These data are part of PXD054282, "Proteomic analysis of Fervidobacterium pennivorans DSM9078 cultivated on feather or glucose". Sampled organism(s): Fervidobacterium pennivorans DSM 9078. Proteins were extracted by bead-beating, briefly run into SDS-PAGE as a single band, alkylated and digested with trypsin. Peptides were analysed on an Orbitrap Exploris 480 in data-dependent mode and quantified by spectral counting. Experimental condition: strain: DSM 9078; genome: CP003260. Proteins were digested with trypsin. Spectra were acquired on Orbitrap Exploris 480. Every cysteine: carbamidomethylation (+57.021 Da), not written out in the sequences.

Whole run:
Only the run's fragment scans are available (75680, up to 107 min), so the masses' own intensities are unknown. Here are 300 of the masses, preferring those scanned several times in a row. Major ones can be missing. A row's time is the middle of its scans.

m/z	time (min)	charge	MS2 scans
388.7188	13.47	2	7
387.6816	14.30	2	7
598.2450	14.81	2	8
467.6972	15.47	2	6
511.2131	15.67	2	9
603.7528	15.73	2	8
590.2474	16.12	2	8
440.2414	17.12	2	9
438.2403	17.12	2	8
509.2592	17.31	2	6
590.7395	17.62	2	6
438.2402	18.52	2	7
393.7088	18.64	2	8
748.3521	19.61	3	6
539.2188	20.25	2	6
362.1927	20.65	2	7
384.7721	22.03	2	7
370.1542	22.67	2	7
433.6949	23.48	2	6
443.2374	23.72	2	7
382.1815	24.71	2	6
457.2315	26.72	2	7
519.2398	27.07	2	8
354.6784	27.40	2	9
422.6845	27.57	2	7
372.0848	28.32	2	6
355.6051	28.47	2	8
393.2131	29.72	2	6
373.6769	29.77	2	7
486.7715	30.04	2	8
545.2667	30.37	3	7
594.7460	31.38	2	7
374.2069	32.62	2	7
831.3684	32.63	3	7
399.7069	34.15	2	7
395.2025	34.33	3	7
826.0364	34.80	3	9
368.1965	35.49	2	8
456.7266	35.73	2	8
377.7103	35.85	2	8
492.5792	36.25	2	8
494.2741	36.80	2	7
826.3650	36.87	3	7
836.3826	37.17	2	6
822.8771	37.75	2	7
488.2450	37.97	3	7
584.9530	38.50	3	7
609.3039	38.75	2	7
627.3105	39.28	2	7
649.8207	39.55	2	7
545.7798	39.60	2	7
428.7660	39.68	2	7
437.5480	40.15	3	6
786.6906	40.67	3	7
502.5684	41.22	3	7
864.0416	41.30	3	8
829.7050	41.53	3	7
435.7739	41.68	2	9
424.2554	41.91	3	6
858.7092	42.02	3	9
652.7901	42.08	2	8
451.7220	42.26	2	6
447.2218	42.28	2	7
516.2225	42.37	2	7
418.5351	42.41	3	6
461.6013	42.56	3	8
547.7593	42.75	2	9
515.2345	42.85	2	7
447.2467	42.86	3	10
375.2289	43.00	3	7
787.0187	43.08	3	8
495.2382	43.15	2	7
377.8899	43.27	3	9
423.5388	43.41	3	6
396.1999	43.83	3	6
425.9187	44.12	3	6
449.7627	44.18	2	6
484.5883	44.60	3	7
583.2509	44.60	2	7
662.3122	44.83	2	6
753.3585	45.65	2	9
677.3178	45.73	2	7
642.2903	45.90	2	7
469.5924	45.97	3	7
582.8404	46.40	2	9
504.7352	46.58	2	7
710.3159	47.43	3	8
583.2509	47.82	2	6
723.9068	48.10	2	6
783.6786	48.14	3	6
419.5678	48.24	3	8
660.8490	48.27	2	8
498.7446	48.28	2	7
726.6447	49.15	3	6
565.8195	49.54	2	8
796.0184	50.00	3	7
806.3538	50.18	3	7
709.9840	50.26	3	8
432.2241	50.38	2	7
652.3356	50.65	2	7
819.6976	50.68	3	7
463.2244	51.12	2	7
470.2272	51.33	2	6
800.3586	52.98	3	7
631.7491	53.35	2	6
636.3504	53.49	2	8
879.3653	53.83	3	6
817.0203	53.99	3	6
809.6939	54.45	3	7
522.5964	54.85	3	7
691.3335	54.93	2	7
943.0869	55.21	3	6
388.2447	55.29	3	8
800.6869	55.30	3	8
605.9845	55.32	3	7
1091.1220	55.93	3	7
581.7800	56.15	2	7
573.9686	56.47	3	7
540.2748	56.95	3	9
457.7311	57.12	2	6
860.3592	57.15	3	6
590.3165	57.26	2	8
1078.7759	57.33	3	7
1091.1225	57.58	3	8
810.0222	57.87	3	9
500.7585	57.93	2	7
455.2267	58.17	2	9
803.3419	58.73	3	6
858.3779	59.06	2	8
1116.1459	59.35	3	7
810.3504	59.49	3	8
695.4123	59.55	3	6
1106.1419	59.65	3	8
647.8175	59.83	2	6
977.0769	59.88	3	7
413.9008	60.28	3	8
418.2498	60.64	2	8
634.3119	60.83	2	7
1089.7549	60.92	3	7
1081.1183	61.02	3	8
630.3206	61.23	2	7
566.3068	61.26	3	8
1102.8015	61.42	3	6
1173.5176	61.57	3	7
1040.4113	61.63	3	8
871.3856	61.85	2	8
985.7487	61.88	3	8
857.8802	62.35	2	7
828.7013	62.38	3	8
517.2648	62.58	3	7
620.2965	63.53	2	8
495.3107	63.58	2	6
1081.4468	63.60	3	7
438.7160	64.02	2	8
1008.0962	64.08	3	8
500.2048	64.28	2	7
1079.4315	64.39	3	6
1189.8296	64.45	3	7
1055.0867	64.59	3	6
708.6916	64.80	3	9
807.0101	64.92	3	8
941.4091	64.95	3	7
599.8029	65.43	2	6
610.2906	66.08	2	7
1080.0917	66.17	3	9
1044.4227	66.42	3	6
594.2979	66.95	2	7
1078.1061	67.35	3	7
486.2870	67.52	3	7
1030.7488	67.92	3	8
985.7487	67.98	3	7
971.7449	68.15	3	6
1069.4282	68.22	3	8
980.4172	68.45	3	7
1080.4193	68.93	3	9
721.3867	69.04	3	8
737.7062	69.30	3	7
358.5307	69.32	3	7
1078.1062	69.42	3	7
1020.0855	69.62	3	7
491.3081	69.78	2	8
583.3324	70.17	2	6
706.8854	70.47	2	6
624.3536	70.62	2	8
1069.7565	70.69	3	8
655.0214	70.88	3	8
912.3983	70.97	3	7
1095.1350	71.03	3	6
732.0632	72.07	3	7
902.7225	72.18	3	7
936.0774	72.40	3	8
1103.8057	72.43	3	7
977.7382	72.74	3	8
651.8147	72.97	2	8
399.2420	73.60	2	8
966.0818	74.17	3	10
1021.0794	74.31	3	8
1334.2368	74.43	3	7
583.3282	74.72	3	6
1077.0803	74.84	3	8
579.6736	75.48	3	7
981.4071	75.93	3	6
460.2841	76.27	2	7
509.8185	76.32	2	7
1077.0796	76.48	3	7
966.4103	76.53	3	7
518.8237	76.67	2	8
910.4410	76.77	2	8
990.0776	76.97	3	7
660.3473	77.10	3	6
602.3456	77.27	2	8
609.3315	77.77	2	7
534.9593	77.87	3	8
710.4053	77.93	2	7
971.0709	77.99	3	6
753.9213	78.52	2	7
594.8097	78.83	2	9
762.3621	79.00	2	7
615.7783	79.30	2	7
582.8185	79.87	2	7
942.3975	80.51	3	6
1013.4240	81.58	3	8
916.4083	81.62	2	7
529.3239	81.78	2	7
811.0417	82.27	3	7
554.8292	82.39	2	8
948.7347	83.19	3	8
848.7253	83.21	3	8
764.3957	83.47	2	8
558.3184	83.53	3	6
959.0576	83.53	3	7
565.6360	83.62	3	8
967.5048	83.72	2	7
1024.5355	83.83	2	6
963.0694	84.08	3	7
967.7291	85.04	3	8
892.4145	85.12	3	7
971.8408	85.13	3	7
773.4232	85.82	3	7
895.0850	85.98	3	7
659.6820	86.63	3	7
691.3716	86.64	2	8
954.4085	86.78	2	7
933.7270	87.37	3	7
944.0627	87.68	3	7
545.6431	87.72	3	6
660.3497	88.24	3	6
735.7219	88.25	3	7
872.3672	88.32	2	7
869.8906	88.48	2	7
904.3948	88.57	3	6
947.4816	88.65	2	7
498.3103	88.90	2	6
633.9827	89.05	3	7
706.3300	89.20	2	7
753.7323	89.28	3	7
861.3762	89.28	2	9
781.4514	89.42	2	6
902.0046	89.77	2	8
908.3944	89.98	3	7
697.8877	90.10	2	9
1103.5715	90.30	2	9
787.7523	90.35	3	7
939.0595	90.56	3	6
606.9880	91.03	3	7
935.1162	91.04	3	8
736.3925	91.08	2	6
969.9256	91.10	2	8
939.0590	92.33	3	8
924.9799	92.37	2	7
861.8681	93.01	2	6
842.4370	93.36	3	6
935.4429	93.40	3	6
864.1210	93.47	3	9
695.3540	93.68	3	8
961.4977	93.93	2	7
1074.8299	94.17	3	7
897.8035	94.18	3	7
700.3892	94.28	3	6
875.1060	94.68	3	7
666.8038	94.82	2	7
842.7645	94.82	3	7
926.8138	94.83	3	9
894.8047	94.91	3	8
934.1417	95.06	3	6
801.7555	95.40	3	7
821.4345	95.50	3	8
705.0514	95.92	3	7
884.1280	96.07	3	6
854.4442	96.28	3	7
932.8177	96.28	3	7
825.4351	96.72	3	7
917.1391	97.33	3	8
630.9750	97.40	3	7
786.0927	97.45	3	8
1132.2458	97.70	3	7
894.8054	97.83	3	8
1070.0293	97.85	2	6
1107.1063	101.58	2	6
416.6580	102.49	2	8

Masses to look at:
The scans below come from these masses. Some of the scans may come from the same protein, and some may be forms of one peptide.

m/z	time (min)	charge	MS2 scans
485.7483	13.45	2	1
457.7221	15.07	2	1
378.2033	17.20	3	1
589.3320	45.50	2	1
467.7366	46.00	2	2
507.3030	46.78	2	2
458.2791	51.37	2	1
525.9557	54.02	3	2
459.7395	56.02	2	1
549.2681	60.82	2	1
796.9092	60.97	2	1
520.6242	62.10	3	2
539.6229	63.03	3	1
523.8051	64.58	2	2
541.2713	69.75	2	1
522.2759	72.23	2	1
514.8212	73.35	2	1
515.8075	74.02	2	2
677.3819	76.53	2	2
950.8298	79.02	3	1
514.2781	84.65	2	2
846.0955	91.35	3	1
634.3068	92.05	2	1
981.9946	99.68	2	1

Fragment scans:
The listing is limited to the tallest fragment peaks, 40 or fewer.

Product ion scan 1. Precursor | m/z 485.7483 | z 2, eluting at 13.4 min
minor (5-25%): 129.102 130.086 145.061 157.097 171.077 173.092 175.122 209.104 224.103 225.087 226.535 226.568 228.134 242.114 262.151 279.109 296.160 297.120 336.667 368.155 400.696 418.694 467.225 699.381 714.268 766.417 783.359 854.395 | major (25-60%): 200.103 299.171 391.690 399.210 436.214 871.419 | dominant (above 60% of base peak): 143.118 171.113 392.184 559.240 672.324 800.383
Labelled peaks: a2 143.118, b2 171.113, internal AQ 200.103, y2 262.151, b3 299.171, y5++ 336.667, y6-H2O++ 391.690, y6-NH3++ 392.184, y3 399.210, y6++ 400.696, y7++ 436.214, y4 559.240, y5 672.324, y6-NH3 783.359, y6 800.383, y7-NH3 854.395, y7 871.419
Top hit: VAQLCHSR (near certain)
From: Amino acid racemase (Ferpe_0789, H9UBL2)

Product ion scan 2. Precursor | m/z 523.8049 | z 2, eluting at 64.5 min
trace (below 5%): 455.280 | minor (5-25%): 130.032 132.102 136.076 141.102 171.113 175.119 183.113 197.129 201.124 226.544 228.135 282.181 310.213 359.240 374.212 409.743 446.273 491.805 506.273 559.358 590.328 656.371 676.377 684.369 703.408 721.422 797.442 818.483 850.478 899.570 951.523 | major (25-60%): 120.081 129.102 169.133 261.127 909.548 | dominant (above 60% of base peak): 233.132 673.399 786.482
Labelled peaks: y1 175.119, internal LS-H2O 183.113, b2-CH4SO 197.129, internal LS 201.124, internal IN 228.135, a2 233.132, b2 261.127, b3-CH4SO 310.213, y3 359.240, b3 374.212, y4 446.273, precursor-CH4SO++ 491.805, y5 559.358, y6-NH3 656.371, y6 673.399, y7 786.482, y8 899.570
Top hit: M(ox)IINLSAIR (near certain)
From: Amino acid racemase (Ferpe_0789, H9UBL2)

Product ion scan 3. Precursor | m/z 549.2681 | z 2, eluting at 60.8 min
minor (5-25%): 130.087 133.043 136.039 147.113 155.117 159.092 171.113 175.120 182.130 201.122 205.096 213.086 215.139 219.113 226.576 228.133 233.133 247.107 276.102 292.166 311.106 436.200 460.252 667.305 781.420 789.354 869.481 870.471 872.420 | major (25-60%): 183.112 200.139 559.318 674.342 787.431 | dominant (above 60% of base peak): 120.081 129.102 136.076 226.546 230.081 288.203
Labelled peaks: Y immonium 136.076, y1 175.120, b2-CH4SO 247.107, y2 288.203, b2 311.106, y4 460.252, y5 559.318, y6 674.342, y7 787.431, y8-CH4SO 870.471
Top hit: YM(ox)IDVGDLR (near certain)
From: Amino acid racemase (Ferpe_0789, H9UBL2)

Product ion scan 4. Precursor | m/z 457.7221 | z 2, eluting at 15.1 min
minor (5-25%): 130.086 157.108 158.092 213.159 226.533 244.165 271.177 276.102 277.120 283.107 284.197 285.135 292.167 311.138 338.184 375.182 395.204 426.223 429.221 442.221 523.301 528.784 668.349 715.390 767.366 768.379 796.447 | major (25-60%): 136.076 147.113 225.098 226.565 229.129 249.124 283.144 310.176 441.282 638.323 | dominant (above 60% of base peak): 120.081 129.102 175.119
Labelled peaks: F immonium 120.081, Y immonium 136.076, y1-H2O 157.108, y1-NH3 158.092, y1 175.119, a2 249.124, b2 277.120, y2 338.184, y6-H2O++ 375.182, y3 395.204, y4 523.301, y5 638.323, y6 767.366
Top hit: FEDKGYR (near certain)
From: Amino acid racemase (Ferpe_0789, H9UBL2)

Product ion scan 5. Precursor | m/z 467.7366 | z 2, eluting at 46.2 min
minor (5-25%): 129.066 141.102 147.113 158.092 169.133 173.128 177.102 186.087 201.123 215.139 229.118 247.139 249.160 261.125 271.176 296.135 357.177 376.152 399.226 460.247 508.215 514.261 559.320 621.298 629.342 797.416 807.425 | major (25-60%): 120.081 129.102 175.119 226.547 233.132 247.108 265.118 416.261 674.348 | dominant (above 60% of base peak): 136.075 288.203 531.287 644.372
Relative to scan 3, this peptide measures about 163.06 Da lighter. The peaks in common include that scan's y1, y2, y4, y5 and y6.
Labelled peaks: y1-NH3 158.092, y1 175.119, a2 233.132, b2 261.125, y2-NH3 271.176, y2 288.203, b3 376.152, y4 460.247, y5 559.320, y6 674.348
Top hit: M(ox)IDVGDLR (near certain)
From: Amino acid racemase (Ferpe_0789, H9UBL2)

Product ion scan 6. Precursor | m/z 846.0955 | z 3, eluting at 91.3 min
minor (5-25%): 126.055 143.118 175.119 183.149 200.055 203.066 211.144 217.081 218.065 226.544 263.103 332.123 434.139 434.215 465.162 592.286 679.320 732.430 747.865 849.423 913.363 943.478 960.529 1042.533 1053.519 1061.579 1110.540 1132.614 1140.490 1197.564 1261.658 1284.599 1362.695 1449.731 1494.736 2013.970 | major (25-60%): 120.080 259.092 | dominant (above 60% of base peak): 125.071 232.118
Labelled peaks: none
Top hit: unknown

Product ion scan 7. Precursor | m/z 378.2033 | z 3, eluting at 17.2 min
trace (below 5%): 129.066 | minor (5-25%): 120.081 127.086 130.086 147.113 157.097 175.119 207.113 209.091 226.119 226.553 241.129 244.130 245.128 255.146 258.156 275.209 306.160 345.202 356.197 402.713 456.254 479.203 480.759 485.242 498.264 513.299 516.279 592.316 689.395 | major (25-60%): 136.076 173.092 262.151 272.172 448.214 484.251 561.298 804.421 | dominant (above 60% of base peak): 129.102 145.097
Labelled peaks: internal AG 129.066, internal GV-CO 129.102, a2 145.097, internal GV 157.097, b2 173.092, y1 175.119, internal DK 244.130, y2 262.151, y6++ 345.202, y7++ 402.713, y4 448.214, y9++ 480.759, y10++ 516.279, y5 561.298, y6 689.395, y7 804.421
Top hit: TAGVDKIGESR (near certain)
From: Amino acid racemase (Ferpe_0789, H9UBL2)

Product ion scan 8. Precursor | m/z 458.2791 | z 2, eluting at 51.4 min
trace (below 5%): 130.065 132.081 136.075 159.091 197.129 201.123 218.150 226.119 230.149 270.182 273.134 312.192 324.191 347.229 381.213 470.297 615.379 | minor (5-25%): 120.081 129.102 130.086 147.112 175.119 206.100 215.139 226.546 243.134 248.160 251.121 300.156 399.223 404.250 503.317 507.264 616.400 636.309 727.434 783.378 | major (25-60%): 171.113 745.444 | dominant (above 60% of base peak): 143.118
Labelled peaks: y1-H2O 129.102, y1-NH3 130.086, a2 143.118, y1 147.112, b2 171.113, internal VT 201.123, internal IE-CO 215.139, y2-H2O 230.149, internal IE 243.134, y2 248.160, internal LVG 270.182, b3 300.156, y3 347.229, internal ELVG 399.223, y4 404.250, y5 503.317, y6 616.400, y7-H2O 727.434, y7 745.444
Top hit: GIELVGVTK (near certain)
From: Amino acid racemase (Ferpe_0789, H9UBL2)

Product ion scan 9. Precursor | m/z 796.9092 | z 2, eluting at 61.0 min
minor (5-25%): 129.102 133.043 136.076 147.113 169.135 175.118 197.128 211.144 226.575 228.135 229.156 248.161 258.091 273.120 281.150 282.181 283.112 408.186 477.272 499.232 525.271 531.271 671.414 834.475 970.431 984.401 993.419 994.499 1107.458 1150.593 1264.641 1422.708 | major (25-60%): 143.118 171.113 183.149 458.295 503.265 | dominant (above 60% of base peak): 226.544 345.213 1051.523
Labelled peaks: y1-H2O 129.102, C(cam) immonium 133.043, Y immonium 136.076, a2 143.118, y1 147.113, b2 171.113, internal LP-CO 183.149, internal LP 211.144, b3 228.135, y2 248.161, internal GTN 273.120, y3 345.213, y4 458.295, b6-NH3 525.271, y7 671.414, y8 834.475, y9 994.499, y10 1051.523, y11 1150.593, y12 1264.641, y14 1422.708
Top hit: GIGTNVGCYGGVLPTK (near certain)
From: Amino acid racemase (Ferpe_0789, H9UBL2)

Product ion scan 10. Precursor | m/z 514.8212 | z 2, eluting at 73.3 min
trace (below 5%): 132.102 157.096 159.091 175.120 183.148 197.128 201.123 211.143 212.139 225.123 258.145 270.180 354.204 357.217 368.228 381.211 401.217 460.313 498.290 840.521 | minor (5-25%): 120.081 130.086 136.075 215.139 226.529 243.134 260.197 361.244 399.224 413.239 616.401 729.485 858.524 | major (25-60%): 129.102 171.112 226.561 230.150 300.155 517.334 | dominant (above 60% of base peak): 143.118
Relative to scan 8, the neutral mass is about 113.08 Da heavier. The peaks in common include scan 8's b2 and b3. Shifted by that mass: that scan's y1 to 260.197 (y2 here), y2 to 361.244 (y3 here), y3 to 460.313 (y4 here), y4 to 517.334 (y5 here), y5 to 616.401 (y6 here).
Labelled peaks: internal VG-CO 129.102, y1 132.102, a2 143.118, internal VG 157.096, b2 171.112, internal VT 201.123, internal TK-H2O 212.139, internal IE-CO 215.139, internal IE-H2O 225.123, internal TK 230.150, internal IE 243.134, internal GVT 258.145, y2 260.197, internal LVG 270.180, b3 300.155, y3 361.244, internal ELVG 399.224, b4 413.239, y4 460.313, y5 517.334, y6 616.401, y7 729.485, y8-H2O 840.521, y8 858.524
Top hit: GIELVGVTKL (near certain)
From: Amino acid racemase (Ferpe_0789, H9UBL2)

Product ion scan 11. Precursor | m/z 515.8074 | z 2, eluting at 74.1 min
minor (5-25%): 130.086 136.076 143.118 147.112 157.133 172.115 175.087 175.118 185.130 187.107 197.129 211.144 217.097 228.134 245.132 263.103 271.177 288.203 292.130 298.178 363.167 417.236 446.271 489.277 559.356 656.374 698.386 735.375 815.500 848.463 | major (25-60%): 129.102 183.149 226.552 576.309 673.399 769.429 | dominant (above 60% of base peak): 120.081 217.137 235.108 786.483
Relative to scan 2, this peptide measures about 15.99 Da lighter. Shared peaks include scan 2's y1, y4, y5, y6 and y7. Shifted by that mass: that scan's b2 to 245.132.
Labelled peaks: y1 175.118, a2 217.137, b2 245.132, y2-NH3 271.177, y2 288.203, y4 446.271, y5 559.356, y6-NH3 656.374, y6 673.399, y7 786.483
Top hit: MIINLSAIR (near certain)
From: Amino acid racemase (Ferpe_0789, H9UBL2)

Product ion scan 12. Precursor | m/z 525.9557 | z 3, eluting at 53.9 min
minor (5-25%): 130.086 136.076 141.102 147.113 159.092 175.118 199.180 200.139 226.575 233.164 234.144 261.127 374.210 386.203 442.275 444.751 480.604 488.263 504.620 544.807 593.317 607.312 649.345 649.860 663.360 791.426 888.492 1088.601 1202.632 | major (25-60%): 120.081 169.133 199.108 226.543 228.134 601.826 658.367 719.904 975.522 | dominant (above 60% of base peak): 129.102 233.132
Against scan 2, the neutral mass is about 529.25 Da heavier. Recurring here: that scan's b2 and b3. Moved by the same mass: scan 2's y3 to 888.492 (y8 here), y4 to 975.522 (y9 here), y5 to 1088.601 (y10 here), y6 to 1202.632 (y11 here).
Labelled peaks: y1-H2O 129.102, y1-NH3 130.086, y1 147.113, internal IN-CO 200.139, internal IN 228.134, a2 233.132, y2 234.144, b2 261.127, b3 374.210, internal NLSA 386.203, y8++ 444.751, b4 488.263, precursor-CH4SO+++ 504.620, y10++ 544.807, y11-NH3++ 593.317, y11++ 601.826, y12-NH3++ 649.860, y12++ 658.367, b12-NH3++ 663.360, y8 888.492, y9 975.522, y10 1088.601, y11 1202.632
Top hit: M(ox)IINLSAIRENASK (near certain)
From: Amino acid racemase (Ferpe_0789, H9UBL2)

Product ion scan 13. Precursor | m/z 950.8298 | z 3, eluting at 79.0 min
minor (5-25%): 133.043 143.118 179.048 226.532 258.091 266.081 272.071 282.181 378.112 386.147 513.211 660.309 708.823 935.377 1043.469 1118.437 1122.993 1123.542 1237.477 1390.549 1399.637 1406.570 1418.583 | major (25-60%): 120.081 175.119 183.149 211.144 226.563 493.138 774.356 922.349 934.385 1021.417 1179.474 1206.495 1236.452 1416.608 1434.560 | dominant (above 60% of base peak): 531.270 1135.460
Labelled peaks: C(cam) immonium 133.043, a2 143.118
Top hit: GIGTNVGCYGGVLPTKENM(ox)TVLIEIAK (toss-up); alternatively LRAVRYSSQKPVVVNTYDHFDEAR (long shot)
More than one peptide fits the precursor and some of the fragments.
From: Amino acid racemase (Ferpe_0789, H9UBL2), if the peptide is right

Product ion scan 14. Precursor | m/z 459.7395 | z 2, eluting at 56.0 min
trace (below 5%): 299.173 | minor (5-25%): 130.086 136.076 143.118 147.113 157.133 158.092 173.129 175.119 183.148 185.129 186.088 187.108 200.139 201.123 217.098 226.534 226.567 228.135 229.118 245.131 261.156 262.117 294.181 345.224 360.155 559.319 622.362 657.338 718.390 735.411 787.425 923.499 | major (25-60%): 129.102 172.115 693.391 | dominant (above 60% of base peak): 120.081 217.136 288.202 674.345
Relative to scan 5, the neutral mass is about 15.99 Da lighter. Shared peaks include scan 5's y1, y2, y5 and y6. Shifted by that mass: scan 5's b2 to 245.131, b3 to 360.155.
Labelled peaks: y1-NH3 158.092, y1 175.119, a2 217.136, b2 245.131, y2 288.202, b3 360.155, y5 559.319, y6 674.345, y7 787.425
Top hit: MIDVGDLR (near certain)
From: Amino acid racemase (Ferpe_0789, H9UBL2)

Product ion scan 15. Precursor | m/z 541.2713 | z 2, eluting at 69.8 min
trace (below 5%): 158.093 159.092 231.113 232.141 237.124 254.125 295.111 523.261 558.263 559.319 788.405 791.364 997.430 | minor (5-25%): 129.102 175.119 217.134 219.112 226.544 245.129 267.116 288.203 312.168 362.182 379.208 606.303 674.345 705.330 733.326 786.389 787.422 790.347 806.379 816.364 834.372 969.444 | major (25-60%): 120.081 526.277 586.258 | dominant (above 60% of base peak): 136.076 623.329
Compared with scan 3, this peptide measures about 15.99 Da lighter. The peaks in common include scan 3's y1, y2, y5 and y6. Shifted by that mass: scan 3's b2 to 295.111.
Labelled peaks: Y immonium 136.076, y1-NH3 158.093, y1 175.119, a2 267.116, y2 288.203, b2 295.111, y5 559.319, y6 674.345
Top hit: YMIDVGDLR (very likely)
From: Amino acid racemase (Ferpe_0789, H9UBL2)

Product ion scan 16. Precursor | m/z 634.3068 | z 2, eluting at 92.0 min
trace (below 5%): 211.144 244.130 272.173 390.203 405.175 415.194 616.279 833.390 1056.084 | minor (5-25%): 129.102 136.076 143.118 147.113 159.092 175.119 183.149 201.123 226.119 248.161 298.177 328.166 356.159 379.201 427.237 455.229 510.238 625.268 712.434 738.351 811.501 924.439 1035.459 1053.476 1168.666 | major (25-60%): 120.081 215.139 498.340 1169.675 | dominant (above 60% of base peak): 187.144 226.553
Labelled peaks: y1-H2O 129.102, y1 147.113, W immonium 159.092, a2 187.144, b2 215.139, y2 248.161, y3 379.201, y4 510.238, y5 625.268, y6 738.351, y7 924.439, y8-H2O 1035.459, y8 1053.476
Top hit: TLEWLDMMTK (near certain)
From: Flippase-like domain-containing protein (Ferpe_0606, H9UB43)

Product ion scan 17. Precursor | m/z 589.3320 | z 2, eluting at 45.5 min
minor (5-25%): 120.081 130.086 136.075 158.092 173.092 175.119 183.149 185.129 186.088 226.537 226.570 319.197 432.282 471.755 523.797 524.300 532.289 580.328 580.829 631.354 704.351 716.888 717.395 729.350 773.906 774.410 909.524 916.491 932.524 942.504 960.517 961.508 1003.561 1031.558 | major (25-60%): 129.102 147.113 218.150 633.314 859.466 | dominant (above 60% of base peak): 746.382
Labelled peaks: F immonium 120.081, y1-H2O 129.102, y1-NH3 130.086, y1 147.113, internal TA 173.092, y2 218.150, y3 319.197, y4 432.282, b8-H2O++ 471.755, b4 532.289, precursor-H2O++ 580.328, b5 631.354, b6-NH3 729.350, b6 746.382, b7 859.466, a8 932.524, b8-H2O 942.504, b8 960.517, a9 1003.561, b9 1031.558
Top hit: RVEFVDITAK (near certain)
From: Secondary thiamine-phosphate synthase enzyme (Ferpe_0008, H9U9H8)

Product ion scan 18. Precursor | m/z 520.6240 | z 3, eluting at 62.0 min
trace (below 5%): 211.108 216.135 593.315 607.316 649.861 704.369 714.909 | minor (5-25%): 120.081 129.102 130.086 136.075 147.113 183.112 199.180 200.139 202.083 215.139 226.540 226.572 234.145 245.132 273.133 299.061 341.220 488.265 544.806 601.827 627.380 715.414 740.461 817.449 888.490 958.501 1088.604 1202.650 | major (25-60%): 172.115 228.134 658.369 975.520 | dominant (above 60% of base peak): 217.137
Compared with scan 12, the neutral mass is about 16.00 Da lighter. Shared peaks include that scan's y2, y8, y9, y10, y10++, y11, y11++ and y12++. Moved by the same mass: that scan's b2 to 245.132.
Labelled peaks: y1-H2O 129.102, y1-NH3 130.086, y1 147.113, internal IN-CO 200.139, y2-H2O 216.135, a2 217.137, internal IN 228.134, y2 234.145, b2 245.132, internal IIN 341.220, y9++ 488.265, y10++ 544.806, y11-NH3++ 593.315, y11++ 601.827, y12-NH3++ 649.861, y12++ 658.369, y6 704.369, y13++ 714.909, y13++ 13C 715.414, y7 817.449, y8 888.490, y9-NH3 958.501, y9 975.520, y10 1088.604, y11 1202.650
Top hit: MIINLSAIRENASK (near certain)
From: Amino acid racemase (Ferpe_0789, H9UBL2)

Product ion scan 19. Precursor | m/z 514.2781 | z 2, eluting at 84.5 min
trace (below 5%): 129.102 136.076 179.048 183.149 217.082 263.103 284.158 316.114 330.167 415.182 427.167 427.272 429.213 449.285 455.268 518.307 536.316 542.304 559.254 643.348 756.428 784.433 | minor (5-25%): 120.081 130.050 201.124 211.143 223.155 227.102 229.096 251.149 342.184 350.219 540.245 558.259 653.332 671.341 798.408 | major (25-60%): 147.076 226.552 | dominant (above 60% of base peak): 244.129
Labelled peaks: y1-NH3 130.050, y1 147.076, a2 183.149, internal LS 201.124, b2 211.143, internal SE 217.082, y2-NH3 227.102, y2 244.129, internal LSE 330.167, b3 342.184, a4 427.272, internal PMLS 429.213, b4 455.268, b5 542.304, internal PMLSE 558.259, a6 643.348, b6-H2O 653.332, b6 671.341, a7 756.428, b7 784.433
Top hit: IPMLSEIPQ (near certain)
From: Amino acid racemase (Ferpe_0789, H9UBL2)

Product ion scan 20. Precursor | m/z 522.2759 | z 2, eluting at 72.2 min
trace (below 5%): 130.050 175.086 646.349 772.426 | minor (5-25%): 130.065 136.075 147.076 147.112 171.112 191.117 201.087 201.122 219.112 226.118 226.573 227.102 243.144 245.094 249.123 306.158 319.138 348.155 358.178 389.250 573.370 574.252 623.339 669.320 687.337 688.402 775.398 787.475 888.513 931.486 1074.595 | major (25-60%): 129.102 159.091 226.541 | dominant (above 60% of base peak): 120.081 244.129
Compared with scan 19, the neutral mass is about 16.00 Da heavier. Recurring here: scan 19's y1 and y2. Shifted by that mass: that scan's b3 to 358.178, b6 to 687.337.
Labelled peaks: y1-NH3 130.050, y1 147.076, y2-H2O 226.118, y2-NH3 227.102, y2 244.129, b3 358.178, internal PM(ox)LSE 574.252, b6-CH4SO 623.339, b6-H2O 669.320, b6 687.337
Top hit: IPM(ox)LSEIPQ (near certain)
From: Amino acid racemase (Ferpe_0789, H9UBL2)

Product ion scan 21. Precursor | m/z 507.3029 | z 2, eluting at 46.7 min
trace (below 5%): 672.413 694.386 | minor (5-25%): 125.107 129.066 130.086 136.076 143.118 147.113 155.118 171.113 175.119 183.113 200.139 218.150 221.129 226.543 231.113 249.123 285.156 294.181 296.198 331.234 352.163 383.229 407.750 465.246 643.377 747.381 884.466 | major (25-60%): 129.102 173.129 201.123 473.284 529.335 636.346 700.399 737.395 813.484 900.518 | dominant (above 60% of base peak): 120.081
Labelled peaks: y1-H2O 129.102, y1-NH3 130.086, internal LG-CO 143.118, y1 147.113, internal LG 171.113, a2 173.129, b2-H2O 183.113, y2-H2O 200.139, b2 201.123, y2 218.150, internal LGN 285.156, b3-H2O 296.198, y3 331.234, internal PTIA 383.229, y5 529.335, y6 643.377, y7 700.399, y8 813.484, y9 900.518
Top hit: LSLGNPTIAK (near certain)
From: Amino acid racemase (Ferpe_0789, H9UBL2)
Looks chimeric with: GAFTYGQLR, 2+, precursor 506.76. Ions: b2 129.066, y1 175.119, y4 473.284, y5 636.346, y6 737.395, y7 884.466

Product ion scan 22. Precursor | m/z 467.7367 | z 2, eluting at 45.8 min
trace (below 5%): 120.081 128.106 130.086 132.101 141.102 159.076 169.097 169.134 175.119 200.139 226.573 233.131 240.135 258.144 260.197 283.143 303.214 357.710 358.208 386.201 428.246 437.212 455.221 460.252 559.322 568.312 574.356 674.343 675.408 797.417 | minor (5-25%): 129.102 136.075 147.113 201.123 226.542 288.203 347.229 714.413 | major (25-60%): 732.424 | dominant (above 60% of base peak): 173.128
Same precursor as scan 5 and at about the same time. Shared peaks include that scan's y1, y2, y4, y5 and y6.
Labelled peaks: y1 175.119, a2 233.131, y2 288.203, y3-NH3 386.201, y4 460.252, y5 559.322, y6 674.343
Top hit: M(ox)IDVGDLR (very likely)
From: Amino acid racemase (Ferpe_0789, H9UBL2)

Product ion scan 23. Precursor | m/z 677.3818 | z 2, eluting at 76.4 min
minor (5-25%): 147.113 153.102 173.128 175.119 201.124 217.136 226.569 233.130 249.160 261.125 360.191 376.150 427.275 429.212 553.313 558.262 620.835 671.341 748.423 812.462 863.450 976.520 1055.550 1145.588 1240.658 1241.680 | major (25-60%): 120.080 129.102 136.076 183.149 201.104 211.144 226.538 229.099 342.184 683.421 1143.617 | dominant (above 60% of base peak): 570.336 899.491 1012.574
Against scan 19, this peptide measures about 326.21 Da heavier. Shared peaks include that scan's b2, b3 and b6. Shifted by that mass: that scan's y2 to 570.336 (y5 here).
Labelled peaks: internal LS-CO 173.128, y1 175.119, a2 183.149, internal PM-CO 201.104, internal LS 201.124, b2 211.144, internal PM 229.099, b3 342.184, y5-NH3 553.313, internal PMLSE 558.262, y5 570.336, y11++ 620.835, b6 671.341, y6 683.421, y7 812.462, y8 899.491, y9 1012.574, y10 1143.617, y11 1240.658
Top hit: IPMLSEIPQAVR (near certain)
From: Amino acid racemase (Ferpe_0789, H9UBL2)

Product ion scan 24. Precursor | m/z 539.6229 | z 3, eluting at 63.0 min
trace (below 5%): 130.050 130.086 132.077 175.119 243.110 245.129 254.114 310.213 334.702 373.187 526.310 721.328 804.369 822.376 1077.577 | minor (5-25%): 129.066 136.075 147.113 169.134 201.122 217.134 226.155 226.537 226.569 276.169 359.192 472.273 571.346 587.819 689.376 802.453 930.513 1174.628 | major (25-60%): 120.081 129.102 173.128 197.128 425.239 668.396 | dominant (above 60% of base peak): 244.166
Labelled peaks: F immonium 120.081, Y immonium 136.075, a2 173.128, y1 175.119, b2 201.122, internal GGQ 243.110, y2 276.169, internal QPF 373.187, y4 526.310, y9++ 587.819, y5 689.376, y6 802.453, y7 930.513, y8 1077.577, y9 1174.628
Top hit: SIGGQPFQIYHLTR (near certain)
From: Flippase-like domain-containing protein (Ferpe_0606, H9UB43)

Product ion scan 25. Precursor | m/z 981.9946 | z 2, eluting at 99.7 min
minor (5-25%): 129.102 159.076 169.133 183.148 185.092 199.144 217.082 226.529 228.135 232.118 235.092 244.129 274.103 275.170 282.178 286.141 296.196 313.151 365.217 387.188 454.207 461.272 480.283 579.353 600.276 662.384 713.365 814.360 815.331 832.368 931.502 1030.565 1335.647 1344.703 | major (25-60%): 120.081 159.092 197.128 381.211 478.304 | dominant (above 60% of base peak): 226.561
Labelled peaks: F immonium 120.081, y1-H2O 129.102, a2 159.076, W immonium 159.092, internal VAG 228.135, y3 275.170, b3 286.141, b4-H2O 454.207, y5 461.272, y9 931.502, y10 1030.565, y13 1344.703
Top hit: EGVWFENAVDEILSVAGK (very likely)
From: Amino acid racemase (Ferpe_0789, H9UBL2)

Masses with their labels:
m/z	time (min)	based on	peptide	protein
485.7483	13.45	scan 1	VAQLCHSR	Amino acid racemase (H9UBL2)
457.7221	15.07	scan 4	FEDKGYR	Amino acid racemase (H9UBL2)
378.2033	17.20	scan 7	TAGVDKIGESR	Amino acid racemase (H9UBL2)
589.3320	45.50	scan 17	RVEFVDITAK	Secondary thiamine-phosphate synthase enzyme (H9U9H8)
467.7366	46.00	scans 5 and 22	M(ox)IDVGDLR	Amino acid racemase (H9UBL2)
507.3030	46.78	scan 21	LSLGNPTIAK	Amino acid racemase (H9UBL2)
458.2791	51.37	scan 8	GIELVGVTK	Amino acid racemase (H9UBL2)
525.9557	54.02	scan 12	M(ox)IINLSAIRENASK	Amino acid racemase (H9UBL2)
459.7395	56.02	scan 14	MIDVGDLR	Amino acid racemase (H9UBL2)
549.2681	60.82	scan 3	YM(ox)IDVGDLR	Amino acid racemase (H9UBL2)
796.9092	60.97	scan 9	GIGTNVGCYGGVLPTK	Amino acid racemase (H9UBL2)
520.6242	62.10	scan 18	MIINLSAIRENASK	Amino acid racemase (H9UBL2)
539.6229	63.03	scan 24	SIGGQPFQIYHLTR	Flippase-like domain-containing protein (H9UB43)
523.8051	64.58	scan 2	M(ox)IINLSAIR	Amino acid racemase (H9UBL2)
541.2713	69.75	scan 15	YMIDVGDLR	Amino acid racemase (H9UBL2)
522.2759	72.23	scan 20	IPM(ox)LSEIPQ	Amino acid racemase (H9UBL2)
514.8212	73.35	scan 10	GIELVGVTKL	Amino acid racemase (H9UBL2)
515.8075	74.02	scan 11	MIINLSAIR	Amino acid racemase (H9UBL2)
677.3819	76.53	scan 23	IPMLSEIPQAVR	Amino acid racemase (H9UBL2)
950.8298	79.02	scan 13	GIGTNVGCYGGVLPTKENM(ox)TVLIEIAK (only a guess)	Amino acid racemase (H9UBL2), if the peptide is right
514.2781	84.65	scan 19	IPMLSEIPQ	Amino acid racemase (H9UBL2)
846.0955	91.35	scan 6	unknown	-
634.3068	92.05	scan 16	TLEWLDMMTK	Flippase-like domain-containing protein (H9UB43)
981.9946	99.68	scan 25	EGVWFENAVDEILSVAGK	Amino acid racemase (H9UBL2)

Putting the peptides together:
- Scans 1, 2, 3, 4, 5, 7, 8, 9, 10, 11, 12, 14, 15, 18, 19, 20, 21, 22, 23 and 25: 14 peptides of Amino acid racemase (Ferpe_0789, H9UBL2). These scans cover residues 11-51, 55-65, 86-97, 128-154, 162-177 and 280-286 of its 362 residues. Scan 13 may belong here too.
- Scans 16 and 24: 2 peptides of Flippase-like domain-containing protein (Ferpe_0606, H9UB43). These scans cover residues 96-109 and 203-212 of its 354 residues.